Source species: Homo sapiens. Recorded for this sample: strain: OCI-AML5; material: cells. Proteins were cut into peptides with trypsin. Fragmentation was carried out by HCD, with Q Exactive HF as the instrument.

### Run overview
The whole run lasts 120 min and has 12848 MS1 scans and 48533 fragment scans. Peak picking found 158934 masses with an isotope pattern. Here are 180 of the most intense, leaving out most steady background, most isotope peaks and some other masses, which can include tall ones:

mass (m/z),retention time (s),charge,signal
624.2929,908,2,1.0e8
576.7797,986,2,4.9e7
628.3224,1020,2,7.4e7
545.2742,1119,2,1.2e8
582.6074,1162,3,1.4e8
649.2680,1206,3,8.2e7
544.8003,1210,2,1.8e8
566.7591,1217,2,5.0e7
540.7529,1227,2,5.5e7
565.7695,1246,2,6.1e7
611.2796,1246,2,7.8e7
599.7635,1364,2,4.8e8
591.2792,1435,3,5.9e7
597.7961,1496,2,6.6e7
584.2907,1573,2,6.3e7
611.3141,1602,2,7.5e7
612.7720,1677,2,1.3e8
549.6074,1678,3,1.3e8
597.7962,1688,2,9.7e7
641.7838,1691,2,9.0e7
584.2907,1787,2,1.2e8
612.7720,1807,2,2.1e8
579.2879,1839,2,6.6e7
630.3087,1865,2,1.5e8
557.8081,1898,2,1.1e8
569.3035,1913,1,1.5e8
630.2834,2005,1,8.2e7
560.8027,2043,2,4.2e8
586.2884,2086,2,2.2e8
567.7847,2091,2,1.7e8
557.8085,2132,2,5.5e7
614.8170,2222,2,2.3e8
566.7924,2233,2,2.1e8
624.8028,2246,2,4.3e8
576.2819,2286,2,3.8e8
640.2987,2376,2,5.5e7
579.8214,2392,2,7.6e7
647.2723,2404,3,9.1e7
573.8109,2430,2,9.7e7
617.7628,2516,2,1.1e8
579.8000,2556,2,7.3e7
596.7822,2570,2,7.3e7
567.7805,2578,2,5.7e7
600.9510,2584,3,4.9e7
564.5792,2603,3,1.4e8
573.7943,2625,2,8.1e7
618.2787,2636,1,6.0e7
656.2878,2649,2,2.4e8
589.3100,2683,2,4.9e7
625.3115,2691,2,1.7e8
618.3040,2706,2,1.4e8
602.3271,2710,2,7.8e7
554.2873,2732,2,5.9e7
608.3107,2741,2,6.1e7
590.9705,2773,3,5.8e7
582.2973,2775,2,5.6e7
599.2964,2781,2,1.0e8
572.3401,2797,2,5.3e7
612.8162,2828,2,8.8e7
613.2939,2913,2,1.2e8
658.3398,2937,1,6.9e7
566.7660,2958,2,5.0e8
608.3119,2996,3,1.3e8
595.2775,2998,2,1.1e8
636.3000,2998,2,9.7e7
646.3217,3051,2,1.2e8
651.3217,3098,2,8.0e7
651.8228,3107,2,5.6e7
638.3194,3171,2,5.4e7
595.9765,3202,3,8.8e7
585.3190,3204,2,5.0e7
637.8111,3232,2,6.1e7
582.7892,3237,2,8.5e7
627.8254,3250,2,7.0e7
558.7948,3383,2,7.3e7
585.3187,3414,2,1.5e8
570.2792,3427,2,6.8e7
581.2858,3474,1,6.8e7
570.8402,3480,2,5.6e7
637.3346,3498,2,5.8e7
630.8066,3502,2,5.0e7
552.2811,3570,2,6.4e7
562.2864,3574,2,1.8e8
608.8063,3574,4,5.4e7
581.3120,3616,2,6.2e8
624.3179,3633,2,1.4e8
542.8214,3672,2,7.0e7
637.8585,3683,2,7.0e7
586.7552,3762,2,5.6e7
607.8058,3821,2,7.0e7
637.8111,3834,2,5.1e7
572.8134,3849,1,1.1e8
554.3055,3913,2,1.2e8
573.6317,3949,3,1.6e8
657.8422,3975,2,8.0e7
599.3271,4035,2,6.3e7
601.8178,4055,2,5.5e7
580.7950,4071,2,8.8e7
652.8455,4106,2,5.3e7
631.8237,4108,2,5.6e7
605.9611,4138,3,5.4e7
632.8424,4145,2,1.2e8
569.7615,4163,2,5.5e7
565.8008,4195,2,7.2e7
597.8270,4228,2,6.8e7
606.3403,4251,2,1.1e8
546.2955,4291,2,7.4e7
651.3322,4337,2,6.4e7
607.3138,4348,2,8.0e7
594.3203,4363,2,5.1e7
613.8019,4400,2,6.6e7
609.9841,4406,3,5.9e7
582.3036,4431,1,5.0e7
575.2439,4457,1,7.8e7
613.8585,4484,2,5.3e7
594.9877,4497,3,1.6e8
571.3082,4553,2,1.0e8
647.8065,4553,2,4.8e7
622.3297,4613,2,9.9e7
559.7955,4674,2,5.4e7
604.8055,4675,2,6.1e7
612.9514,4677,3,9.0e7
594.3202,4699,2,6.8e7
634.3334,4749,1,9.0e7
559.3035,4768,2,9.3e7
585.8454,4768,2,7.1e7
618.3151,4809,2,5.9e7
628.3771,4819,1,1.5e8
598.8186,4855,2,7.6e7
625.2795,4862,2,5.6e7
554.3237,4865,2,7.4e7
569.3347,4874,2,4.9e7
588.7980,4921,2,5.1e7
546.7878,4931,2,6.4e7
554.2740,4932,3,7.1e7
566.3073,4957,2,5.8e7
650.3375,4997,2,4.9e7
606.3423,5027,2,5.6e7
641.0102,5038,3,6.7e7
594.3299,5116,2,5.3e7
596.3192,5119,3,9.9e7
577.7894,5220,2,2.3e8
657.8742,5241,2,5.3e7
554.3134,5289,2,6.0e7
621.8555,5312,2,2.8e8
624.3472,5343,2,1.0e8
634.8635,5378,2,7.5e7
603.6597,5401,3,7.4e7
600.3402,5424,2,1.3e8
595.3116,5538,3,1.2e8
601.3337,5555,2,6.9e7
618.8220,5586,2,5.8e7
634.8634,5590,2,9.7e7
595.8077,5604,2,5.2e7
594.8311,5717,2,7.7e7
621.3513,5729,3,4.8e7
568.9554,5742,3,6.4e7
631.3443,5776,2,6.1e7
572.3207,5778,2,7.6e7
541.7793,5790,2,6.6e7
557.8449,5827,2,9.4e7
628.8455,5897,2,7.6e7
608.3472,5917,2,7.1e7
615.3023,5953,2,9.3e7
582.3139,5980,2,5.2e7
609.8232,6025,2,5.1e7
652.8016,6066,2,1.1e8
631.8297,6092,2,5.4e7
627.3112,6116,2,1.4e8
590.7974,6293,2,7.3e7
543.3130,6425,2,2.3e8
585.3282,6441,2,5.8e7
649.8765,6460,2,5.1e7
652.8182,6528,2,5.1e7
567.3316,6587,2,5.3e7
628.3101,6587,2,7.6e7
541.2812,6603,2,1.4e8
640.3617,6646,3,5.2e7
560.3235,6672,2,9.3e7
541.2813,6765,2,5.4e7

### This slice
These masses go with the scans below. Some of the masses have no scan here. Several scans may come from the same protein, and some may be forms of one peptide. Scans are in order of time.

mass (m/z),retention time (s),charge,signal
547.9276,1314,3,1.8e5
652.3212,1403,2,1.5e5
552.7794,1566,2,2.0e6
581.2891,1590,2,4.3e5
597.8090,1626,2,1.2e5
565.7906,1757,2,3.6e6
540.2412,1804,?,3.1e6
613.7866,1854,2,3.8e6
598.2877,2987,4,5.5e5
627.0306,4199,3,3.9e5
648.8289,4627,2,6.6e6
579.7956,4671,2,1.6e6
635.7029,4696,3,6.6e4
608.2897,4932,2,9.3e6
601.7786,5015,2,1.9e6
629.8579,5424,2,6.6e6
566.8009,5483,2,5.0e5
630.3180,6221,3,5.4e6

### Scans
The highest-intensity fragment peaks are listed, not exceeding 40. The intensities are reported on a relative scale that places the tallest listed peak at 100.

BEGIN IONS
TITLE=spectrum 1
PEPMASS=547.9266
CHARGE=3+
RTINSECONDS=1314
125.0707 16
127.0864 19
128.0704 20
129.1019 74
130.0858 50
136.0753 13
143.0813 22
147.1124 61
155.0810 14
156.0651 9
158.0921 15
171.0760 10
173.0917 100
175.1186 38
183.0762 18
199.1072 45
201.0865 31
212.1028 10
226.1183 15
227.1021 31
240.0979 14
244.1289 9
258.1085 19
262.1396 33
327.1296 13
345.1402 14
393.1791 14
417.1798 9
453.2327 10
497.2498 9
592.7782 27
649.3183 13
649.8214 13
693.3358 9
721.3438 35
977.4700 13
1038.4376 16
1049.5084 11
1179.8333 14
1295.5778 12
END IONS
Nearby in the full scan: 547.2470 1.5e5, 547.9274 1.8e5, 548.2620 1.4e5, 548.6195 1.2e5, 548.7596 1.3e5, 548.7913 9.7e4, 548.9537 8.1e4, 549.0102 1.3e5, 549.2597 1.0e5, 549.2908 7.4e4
Proposed peptide: (+26.02)-SSGSLGHRPSQEMDK
Chance of being right: 85%
From: Centrosomal protein of 170 kDa (CEP170, Q5SW79)
Annotation: y1-H2O (129.1019), y1-NH3 (130.0858), y1 (147.1124), a2 (173.0917), b2-H2O (183.0762), b2 (201.0865), b3-H2O (240.0979), y2-H2O (244.1289), b3 (258.1085), y2 (262.1396), b4-H2O (327.1296), b4 (345.1402), y3 (393.1791), b9++ (453.2327), y10++ (592.7782), y11++ (649.3183), y11++ isotope (649.8214), y13++ (721.3438)

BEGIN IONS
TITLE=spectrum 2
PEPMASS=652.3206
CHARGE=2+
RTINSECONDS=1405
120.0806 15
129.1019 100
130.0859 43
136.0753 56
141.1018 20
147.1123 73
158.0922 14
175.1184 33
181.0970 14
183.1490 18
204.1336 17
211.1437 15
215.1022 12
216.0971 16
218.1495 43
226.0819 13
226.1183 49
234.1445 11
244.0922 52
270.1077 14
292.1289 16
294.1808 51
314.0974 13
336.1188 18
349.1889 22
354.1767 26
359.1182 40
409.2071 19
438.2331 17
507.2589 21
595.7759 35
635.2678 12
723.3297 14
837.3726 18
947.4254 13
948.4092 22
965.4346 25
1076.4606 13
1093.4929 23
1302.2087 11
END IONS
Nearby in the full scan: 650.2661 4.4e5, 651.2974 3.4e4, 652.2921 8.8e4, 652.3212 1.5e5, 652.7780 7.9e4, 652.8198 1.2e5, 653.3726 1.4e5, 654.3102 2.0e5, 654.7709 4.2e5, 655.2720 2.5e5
Proposed peptide: IPQQNSESAMAK
Chance of being right: 99%
From: Polyadenylate-binding protein-interacting protein 1 (PAIP1, Q9H074)
Annotation: y1-H2O (129.1019), y1-NH3 (130.0859), y1 (147.1123), a2 (183.1490), b2 (211.1437), y2 (218.1495), y3 (349.1889), PQQ internal (354.1767), y5 (507.2589), y11++ (595.7759), y7 (723.3297), y8 (837.3726), y9-H2O (947.4254), y9-NH3 (948.4092), y9 (965.4346), y10-NH3 (1076.4606), y10 (1093.4929)

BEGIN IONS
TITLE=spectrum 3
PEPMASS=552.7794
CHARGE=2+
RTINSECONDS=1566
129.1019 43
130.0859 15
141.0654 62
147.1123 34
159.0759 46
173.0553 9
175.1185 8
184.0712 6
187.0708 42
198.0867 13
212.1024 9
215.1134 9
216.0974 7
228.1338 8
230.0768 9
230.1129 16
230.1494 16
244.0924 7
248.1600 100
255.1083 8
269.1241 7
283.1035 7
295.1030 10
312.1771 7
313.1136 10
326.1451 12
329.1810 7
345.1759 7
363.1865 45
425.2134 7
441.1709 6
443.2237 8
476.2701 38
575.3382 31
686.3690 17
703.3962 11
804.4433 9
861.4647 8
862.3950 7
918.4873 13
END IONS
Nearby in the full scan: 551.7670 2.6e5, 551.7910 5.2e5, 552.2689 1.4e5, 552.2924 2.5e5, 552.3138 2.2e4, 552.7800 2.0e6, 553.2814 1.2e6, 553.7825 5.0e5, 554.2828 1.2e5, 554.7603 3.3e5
Proposed peptide: ADGGTQVIDTK
Chance of being right: 99%
From: Dihydrolipoyl dehydrogenase, mitochondrial (DLD, P09622)
Annotation: y1-H2O (129.1019), y1-NH3 (130.0859), y1 (147.1123), a2 (159.0759), DG internal (173.0553), b2 (187.0708), TQ-H2O internal (212.1024), a3 (216.0974), QV internal (228.1338), DGG internal (230.0768), TQ internal (230.1129), y2-H2O (230.1494), b3 (244.0924), y2 (248.1600), b4-H2O (283.1035), TQV internal (329.1810), y3-H2O (345.1759), y3 (363.1865), y4 (476.2701), y5 (575.3382), y6-NH3 (686.3690), y6 (703.3962), y7 (804.4433), y8 (861.4647), y9 (918.4873)

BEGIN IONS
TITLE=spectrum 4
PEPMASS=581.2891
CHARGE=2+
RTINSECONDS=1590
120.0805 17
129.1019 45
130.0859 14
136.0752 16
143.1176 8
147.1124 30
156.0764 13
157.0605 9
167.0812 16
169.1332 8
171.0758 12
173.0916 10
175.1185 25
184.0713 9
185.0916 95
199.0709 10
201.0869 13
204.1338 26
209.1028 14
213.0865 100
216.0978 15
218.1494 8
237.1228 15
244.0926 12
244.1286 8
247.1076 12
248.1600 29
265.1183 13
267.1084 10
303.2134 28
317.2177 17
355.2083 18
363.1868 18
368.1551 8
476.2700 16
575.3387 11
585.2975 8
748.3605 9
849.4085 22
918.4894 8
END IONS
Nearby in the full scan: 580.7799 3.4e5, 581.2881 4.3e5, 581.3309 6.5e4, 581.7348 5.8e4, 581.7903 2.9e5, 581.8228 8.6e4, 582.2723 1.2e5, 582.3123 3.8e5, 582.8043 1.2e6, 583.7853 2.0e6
Relative to scan 3, this peptide measures about 57.02 Da heavier. The peaks in common include that scan's y1, y2, y3, y4, y5 and y9. Moved by the same mass: scan 3's b2 to 244.0926.
Proposed peptide: (+57.02)-ADGGTQVIDTK
Chance of being right: 70%
From: Dihydrolipoyl dehydrogenase, mitochondrial (DLD, P09622), if the peptide is right
Annotation: y1-H2O (129.1019), y1-NH3 (130.0859), y1 (147.1124), a2 (216.0978), b2 (244.0926), y2 (248.1600), y3 (363.1868), y4 (476.2700), y5 (575.3387), y9 (918.4894)

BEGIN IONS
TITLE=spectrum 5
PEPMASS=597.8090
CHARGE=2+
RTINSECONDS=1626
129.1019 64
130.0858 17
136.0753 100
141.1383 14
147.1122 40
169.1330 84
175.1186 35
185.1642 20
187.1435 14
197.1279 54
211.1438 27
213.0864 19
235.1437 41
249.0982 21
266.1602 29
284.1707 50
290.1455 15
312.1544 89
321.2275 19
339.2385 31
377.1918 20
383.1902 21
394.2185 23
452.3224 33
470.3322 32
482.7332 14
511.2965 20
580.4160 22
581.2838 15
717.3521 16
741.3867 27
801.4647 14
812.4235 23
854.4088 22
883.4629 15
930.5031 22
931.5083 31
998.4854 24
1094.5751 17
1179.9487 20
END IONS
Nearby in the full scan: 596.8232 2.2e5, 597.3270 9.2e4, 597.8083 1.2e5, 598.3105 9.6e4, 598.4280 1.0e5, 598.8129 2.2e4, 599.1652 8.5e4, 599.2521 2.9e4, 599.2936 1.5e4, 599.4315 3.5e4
Proposed peptide: (+26.02)-VADAATEVQHK
Chance of being right: 90%
From: Centrosomal protein of 170 kDa (CEP170, Q5SW79)
Annotation: y1-H2O (129.1019), y1-NH3 (130.0858), y1 (147.1122), a2 (169.1330), b2 (197.1279), y2-H2O (266.1602), y2 (284.1707), b3 (312.1544), b4 (383.1902), y3-H2O (394.2185), y4 (511.2965), y6 (741.3867), y7 (812.4235), y8 (883.4629), y9 (998.4854)

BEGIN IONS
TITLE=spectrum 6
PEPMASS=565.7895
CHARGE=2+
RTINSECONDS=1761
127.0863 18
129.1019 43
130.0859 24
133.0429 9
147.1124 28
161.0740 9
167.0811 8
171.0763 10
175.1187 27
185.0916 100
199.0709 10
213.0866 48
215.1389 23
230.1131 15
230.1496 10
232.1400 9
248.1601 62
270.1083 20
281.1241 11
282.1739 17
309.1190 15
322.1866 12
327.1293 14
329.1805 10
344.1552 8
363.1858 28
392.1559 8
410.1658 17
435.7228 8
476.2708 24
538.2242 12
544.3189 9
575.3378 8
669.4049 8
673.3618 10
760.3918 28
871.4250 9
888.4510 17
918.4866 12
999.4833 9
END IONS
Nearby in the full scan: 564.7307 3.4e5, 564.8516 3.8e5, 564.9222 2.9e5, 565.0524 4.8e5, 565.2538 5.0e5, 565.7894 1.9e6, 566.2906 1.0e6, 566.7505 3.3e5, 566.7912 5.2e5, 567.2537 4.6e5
Relative to scan 3, the neutral mass is about 26.02 Da heavier. The peaks in common include that scan's y1, y2, y3, y4, y5 and y9. Shifted by that mass: that scan's b2 to 213.0866, b3 to 270.1083.
Proposed peptide: (+26.02)-ADGGTQVIDTK
Chance of being right: 90%
From: Dihydrolipoyl dehydrogenase, mitochondrial (DLD, P09622)
Annotation: y1-H2O (129.1019), y1-NH3 (130.0859), y1 (147.1124), a2 (185.0916), b2 (213.0866), TQ internal (230.1131), y2-H2O (230.1496), y2 (248.1601), b3 (270.1083), b4-H2O (309.1190), b4 (327.1293), TQV internal (329.1805), GGTQ internal (344.1552), y3 (363.1858), b5-H2O (410.1658), y4 (476.2708), b6-H2O (538.2242), y5 (575.3378), y9 (918.4866)

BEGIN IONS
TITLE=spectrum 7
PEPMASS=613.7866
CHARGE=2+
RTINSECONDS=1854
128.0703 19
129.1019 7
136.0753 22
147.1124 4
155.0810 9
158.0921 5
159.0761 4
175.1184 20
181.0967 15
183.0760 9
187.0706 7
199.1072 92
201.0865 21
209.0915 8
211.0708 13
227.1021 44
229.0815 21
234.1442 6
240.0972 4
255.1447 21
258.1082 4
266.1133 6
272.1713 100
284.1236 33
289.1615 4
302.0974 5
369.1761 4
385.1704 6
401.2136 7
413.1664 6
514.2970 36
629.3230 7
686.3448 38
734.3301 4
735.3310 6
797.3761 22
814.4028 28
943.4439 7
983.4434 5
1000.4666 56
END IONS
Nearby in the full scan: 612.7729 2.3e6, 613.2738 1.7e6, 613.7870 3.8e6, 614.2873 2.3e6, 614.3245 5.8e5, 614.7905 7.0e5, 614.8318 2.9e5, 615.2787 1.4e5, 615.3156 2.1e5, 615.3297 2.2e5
Proposed peptide: (+26.02)-EAGEQGDIEPR
Chance of being right: 85%
From: Ras GTPase-activating protein-binding protein 1 (G3BP1, Q13283)
Annotation: a1 (128.0703), y1-NH3 (158.0921), GE-CO internal (159.0761), y1 (175.1184), GE internal (187.0706), a2 (199.1072), b2-H2O (209.0915), b2 (227.1021), EQ-H2O internal (240.0972), y2-NH3 (255.1447), EQ internal (258.1082), b3-H2O (266.1133), y2 (272.1713), b3 (284.1236), a4 (385.1704), y3 (401.2136), b4 (413.1664), y4 (514.2970), y5 (629.3230), y6 (686.3448), y7-NH3 (797.3761), y7 (814.4028), y8 (943.4439), y9-NH3 (983.4434), y9 (1000.4666)

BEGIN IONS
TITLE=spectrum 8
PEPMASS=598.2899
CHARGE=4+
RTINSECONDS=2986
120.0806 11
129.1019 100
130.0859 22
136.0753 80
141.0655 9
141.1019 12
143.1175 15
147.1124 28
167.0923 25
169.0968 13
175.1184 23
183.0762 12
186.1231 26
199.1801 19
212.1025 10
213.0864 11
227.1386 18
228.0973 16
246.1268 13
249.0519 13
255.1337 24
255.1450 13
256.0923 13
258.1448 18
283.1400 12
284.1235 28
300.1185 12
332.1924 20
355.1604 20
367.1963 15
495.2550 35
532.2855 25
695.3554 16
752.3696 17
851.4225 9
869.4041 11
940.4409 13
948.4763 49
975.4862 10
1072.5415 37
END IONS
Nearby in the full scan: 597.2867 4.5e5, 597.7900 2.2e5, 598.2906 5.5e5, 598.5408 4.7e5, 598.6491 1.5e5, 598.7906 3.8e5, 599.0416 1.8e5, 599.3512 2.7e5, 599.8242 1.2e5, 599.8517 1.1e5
Proposed peptide: (+26.02)-NSSYVHGGLDSNGKPADAVYGQK
Chance of being right: 35%
From: Ras GTPase-activating protein-binding protein 1 (G3BP1, Q13283), if the peptide is right
Annotation: y1-H2O (129.1019), y1-NH3 (130.0859), Imm-Y (136.0753), b1 (141.0655), y1 (147.1124), b2 (228.0973), y2-NH3 (258.1448), PAD internal (284.1235), y3 (332.1924), PADA internal (355.1604), y4 (495.2550), y8 (851.4225), y9 (948.4763)

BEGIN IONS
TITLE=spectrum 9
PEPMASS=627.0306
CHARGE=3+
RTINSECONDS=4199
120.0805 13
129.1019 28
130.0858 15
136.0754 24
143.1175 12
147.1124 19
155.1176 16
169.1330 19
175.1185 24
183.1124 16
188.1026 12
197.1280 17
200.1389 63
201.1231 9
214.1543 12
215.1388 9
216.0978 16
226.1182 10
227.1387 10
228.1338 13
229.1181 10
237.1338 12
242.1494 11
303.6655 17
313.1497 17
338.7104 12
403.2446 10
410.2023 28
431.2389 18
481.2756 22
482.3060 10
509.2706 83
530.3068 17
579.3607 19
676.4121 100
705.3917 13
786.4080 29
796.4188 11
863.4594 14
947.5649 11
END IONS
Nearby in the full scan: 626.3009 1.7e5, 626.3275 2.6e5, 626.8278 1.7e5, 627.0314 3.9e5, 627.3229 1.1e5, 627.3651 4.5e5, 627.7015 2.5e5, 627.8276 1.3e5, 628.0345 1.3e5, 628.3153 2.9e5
Proposed peptide: NLPPSGAVPVTGIPPHVVK
Chance of being right: 90%
From: Ras GTPase-activating protein-binding protein 1 (G3BP1, Q13283)
Annotation: y1-H2O (129.1019), y1-NH3 (130.0858), y1 (147.1124), VP-CO internal (169.1330), VT-H2O internal (183.1124), VP internal (197.1280), a2 (200.1389), VT internal (201.1231), SGA internal (216.0978), b2 (228.1338), HV internal (237.1338), PSGA internal (313.1497), y6++ (338.7104), PPSGA internal (410.2023), PPHV internal (431.2389), a5 (481.2756), y4 (482.3060), b5 (509.2706), PPHVV internal (530.3068), y5 (579.3607), y6 (676.4121), y9 (947.5649)

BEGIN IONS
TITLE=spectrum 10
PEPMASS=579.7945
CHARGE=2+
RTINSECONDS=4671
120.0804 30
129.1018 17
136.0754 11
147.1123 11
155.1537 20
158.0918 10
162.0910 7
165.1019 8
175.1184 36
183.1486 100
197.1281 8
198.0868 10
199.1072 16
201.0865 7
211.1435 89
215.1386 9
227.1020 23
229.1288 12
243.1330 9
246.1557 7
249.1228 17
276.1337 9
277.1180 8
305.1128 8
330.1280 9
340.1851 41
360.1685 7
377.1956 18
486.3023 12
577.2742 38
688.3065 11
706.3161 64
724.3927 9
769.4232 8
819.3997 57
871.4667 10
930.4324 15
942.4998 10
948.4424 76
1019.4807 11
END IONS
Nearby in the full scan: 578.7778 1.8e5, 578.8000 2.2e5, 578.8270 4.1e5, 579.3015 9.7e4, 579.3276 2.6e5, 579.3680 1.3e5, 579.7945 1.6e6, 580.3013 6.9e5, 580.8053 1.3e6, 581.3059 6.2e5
Proposed peptide: (+26.02)-IAEIEAEMAR
Chance of being right: 90%
From: Developmentally-regulated GTP-binding protein 1 (DRG1, Q9Y295)
Annotation: y1-NH3 (158.0918), y1 (175.1184), a2 (183.1486), AE internal (201.0865), b2 (211.1435), EI-CO internal (215.1386), y2-NH3 (229.1288), EI internal (243.1330), y2 (246.1557), EAE internal (330.1280), b3 (340.1851), y3-NH3 (360.1685), y3 (377.1956), y5 (577.2742), y6-H2O (688.3065), y6 (706.3161), y7 (819.3997), y8-H2O (930.4324), y8 (948.4424), y9 (1019.4807)

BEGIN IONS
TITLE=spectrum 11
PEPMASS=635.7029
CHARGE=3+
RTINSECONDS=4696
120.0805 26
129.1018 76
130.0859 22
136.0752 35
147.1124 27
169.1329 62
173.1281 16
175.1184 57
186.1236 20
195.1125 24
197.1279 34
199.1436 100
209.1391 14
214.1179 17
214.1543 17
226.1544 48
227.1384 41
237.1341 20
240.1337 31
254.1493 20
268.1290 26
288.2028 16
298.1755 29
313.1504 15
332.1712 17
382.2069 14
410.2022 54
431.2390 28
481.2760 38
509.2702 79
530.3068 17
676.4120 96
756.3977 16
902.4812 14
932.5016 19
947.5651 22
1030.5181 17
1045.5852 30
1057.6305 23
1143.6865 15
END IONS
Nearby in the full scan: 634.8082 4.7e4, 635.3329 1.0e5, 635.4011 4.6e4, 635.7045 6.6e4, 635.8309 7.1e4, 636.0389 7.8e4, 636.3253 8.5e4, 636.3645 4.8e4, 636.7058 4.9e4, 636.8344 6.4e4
Proposed peptide: (+26.02)-NLPPSGAVPVTGIPPHVVK
Chance of being right: 35%
From: Ras GTPase-activating protein-binding protein 1 (G3BP1, Q13283), if the peptide is right
Annotation: y1-H2O (129.1018), y1-NH3 (130.0859), y1 (147.1124), y3++ (173.1281), a2 (226.1544), b2 (254.1493), PVT internal (298.1755), PSGA internal (313.1504), PPH internal (332.1712), PPSGA internal (410.2022), PPHV internal (431.2390), PPSGAV internal (509.2702), PPHVV internal (530.3068), y6 (676.4120), y9 (947.5651), y11 (1143.6865)

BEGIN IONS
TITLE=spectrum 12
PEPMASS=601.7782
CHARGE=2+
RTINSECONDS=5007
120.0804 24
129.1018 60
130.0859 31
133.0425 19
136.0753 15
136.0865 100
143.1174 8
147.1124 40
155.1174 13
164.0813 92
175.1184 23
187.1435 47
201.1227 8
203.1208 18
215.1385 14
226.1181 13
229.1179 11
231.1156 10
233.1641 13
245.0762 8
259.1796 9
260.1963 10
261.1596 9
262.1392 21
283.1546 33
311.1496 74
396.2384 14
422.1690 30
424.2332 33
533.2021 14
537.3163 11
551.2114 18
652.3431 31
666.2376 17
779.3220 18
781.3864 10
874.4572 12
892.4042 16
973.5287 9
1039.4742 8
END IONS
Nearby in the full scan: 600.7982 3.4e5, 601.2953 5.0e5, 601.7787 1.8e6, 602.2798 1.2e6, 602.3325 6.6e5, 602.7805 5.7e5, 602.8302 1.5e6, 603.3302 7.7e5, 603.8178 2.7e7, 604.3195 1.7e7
Proposed peptide: (+26.02)-HFILDEC(+57.02)DK
Chance of being right: 90%
From: Spliceosome RNA helicase DDX39B (DDX39B, Q13838)
Annotation: Imm-F (120.0804), y1-H2O (129.1018), y1-NH3 (130.0859), Imm-C(cam) (133.0425), a1 (136.0865), y1 (147.1124), b1 (164.0813), LD-CO internal (201.1227), LD internal (229.1179), FI-CO internal (233.1641), DE internal (245.0762), FI internal (261.1596), y2 (262.1392), a2 (283.1546), b2 (311.1496), a3 (396.2384), y3 (422.1690), b3 (424.2332), y4-H2O (533.2021), b4 (537.3163), y4 (551.2114), b5 (652.3431), y5 (666.2376), y6 (779.3220), b6 (781.3864), y7 (892.4042), y8 (1039.4742)

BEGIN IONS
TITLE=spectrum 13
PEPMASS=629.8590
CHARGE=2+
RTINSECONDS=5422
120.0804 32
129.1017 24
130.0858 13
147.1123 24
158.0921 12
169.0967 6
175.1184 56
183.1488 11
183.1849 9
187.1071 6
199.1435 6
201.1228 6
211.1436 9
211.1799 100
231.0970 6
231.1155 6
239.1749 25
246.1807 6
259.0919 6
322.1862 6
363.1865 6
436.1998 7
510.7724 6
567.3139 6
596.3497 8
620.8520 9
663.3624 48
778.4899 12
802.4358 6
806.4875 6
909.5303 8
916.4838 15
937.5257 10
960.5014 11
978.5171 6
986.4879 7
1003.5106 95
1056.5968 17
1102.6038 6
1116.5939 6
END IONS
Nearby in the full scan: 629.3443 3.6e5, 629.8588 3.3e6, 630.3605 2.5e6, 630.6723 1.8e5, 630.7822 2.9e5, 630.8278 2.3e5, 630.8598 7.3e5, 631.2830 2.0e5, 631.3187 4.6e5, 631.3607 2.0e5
Proposed peptide: (+26.02)-VLSNRPIMFR
Chance of being right: 90%
From: Ras GTPase-activating protein-binding protein 1 (G3BP1, Q13283)
Annotation: Imm-F (120.0804), y1-NH3 (158.0921), y1 (175.1184), PI-CO internal (183.1488), LS internal (201.1228), PI internal (211.1436), a2 (211.1799), b2 (239.1749), y2 (322.1862), y3-NH3 (436.1998), y8++ (510.7724), y9++ (567.3139), b5 (596.3497), p-H2O++ (620.8520), y5 (663.3624), a7 (778.4899), y6-NH3 (802.4358), b7 (806.4875), a8 (909.5303), y7-NH3 (916.4838), b8 (937.5257), y8-NH3 (1003.5106), y9-NH3 (1116.5939)

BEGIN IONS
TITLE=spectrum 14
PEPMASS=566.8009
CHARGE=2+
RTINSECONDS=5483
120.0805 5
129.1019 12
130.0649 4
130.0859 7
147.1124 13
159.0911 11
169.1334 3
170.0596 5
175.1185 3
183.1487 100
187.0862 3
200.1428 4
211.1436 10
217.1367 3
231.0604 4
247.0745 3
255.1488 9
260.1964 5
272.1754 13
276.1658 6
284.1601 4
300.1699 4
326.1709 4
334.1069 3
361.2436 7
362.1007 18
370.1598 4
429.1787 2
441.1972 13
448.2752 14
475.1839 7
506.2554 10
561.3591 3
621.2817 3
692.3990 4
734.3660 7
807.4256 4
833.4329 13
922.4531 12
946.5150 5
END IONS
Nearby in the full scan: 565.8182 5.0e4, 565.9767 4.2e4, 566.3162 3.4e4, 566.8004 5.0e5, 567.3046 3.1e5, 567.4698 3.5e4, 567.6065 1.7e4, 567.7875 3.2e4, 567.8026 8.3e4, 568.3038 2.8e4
Proposed peptide: WLVLDTETR
Chance of being right: 99%
From: Echinoderm microtubule-associated protein-like 3 (EML3, Q32P44)
Annotation: Imm-W (159.0911), y1 (175.1185), a2 (272.1754), y2 (276.1658), b2 (300.1699), y4 (506.2554), y5 (621.2817), y6 (734.3660), y7 (833.4329), y8 (946.5150)

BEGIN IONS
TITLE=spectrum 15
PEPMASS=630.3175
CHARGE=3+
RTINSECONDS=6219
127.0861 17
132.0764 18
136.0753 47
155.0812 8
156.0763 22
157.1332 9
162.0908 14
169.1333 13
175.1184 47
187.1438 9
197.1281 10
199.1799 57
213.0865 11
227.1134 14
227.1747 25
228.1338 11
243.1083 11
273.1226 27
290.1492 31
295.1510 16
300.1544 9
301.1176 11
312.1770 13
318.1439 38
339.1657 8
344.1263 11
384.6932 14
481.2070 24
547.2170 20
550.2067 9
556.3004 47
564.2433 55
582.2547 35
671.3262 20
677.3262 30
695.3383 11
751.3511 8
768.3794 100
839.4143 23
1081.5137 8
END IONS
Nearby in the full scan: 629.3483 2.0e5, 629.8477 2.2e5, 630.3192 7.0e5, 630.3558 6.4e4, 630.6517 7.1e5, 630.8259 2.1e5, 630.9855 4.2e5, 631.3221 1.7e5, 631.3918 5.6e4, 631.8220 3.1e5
Proposed peptide: (+26.02)-QYYTLLNQAPDMLHR
Chance of being right: 90%
From: Ras GTPase-activating protein-binding protein 1 (G3BP1, Q13283)
Annotation: a1 (127.0861), Imm-Y (136.0753), b1 (155.0812), y1 (175.1184), LL-CO internal (199.1799), PD internal (213.0865), LL internal (227.1747), LN internal (228.1338), NQ internal (243.1083), a2 (290.1492), y2-NH3 (295.1510), b2-NH3 (301.1176), y2 (312.1770), b2 (318.1439), PDM internal (344.1263), y6++ (384.6932), b3 (481.2070), y4 (556.3004), b4-H2O (564.2433), b4 (582.2547), y5 (671.3262), b5-H2O (677.3262), b5 (695.3383), y6-NH3 (751.3511), y6 (768.3794), y7 (839.4143), y9 (1081.5137)

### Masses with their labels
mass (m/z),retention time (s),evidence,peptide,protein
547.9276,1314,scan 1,(+26.02)-SSGSLGHRPSQEMDK,CEP170
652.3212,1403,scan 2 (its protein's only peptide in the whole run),IPQQNSESAMAK,PAIP1 (rests on one peptide)
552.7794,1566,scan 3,ADGGTQVIDTK,DLD
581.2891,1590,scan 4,(+57.02)-ADGGTQVIDTK (uncertain),"DLD, if the peptide is right"
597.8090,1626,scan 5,(+26.02)-VADAATEVQHK,CEP170
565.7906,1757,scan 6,(+26.02)-ADGGTQVIDTK,DLD
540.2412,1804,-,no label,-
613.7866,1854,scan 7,(+26.02)-EAGEQGDIEPR,G3BP1
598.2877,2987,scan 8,(+26.02)-NSSYVHGGLDSNGKPADAVYGQK (only a guess),"G3BP1, if the peptide is right"
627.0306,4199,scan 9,NLPPSGAVPVTGIPPHVVK,G3BP1
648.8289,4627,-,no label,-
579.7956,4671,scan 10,(+26.02)-IAEIEAEMAR,DRG1
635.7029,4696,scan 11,(+26.02)-NLPPSGAVPVTGIPPHVVK (only a guess),"G3BP1, if the peptide is right"
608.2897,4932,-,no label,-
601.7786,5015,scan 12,(+26.02)-HFILDEC(+57.02)DK,DDX39B
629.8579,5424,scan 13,(+26.02)-VLSNRPIMFR,G3BP1
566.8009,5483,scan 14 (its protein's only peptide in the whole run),WLVLDTETR,EML3 (rests on one peptide)
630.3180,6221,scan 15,(+26.02)-QYYTLLNQAPDMLHR,G3BP1

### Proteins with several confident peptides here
- Scans 1 and 5: 2 peptides of Centrosomal protein of 170 kDa (CEP170, Q5SW79). These scans cover residues 143-153 and 463-477 of its 1584 residues.
- Scans 7, 9, 13 and 15: 4 peptides of Ras GTPase-activating protein-binding protein 1 (G3BP1, Q13283). These scans cover residues 18-32, 258-276, 321-331 and 394-403 of its 466 residues. Scans 8 and 11 may belong here too.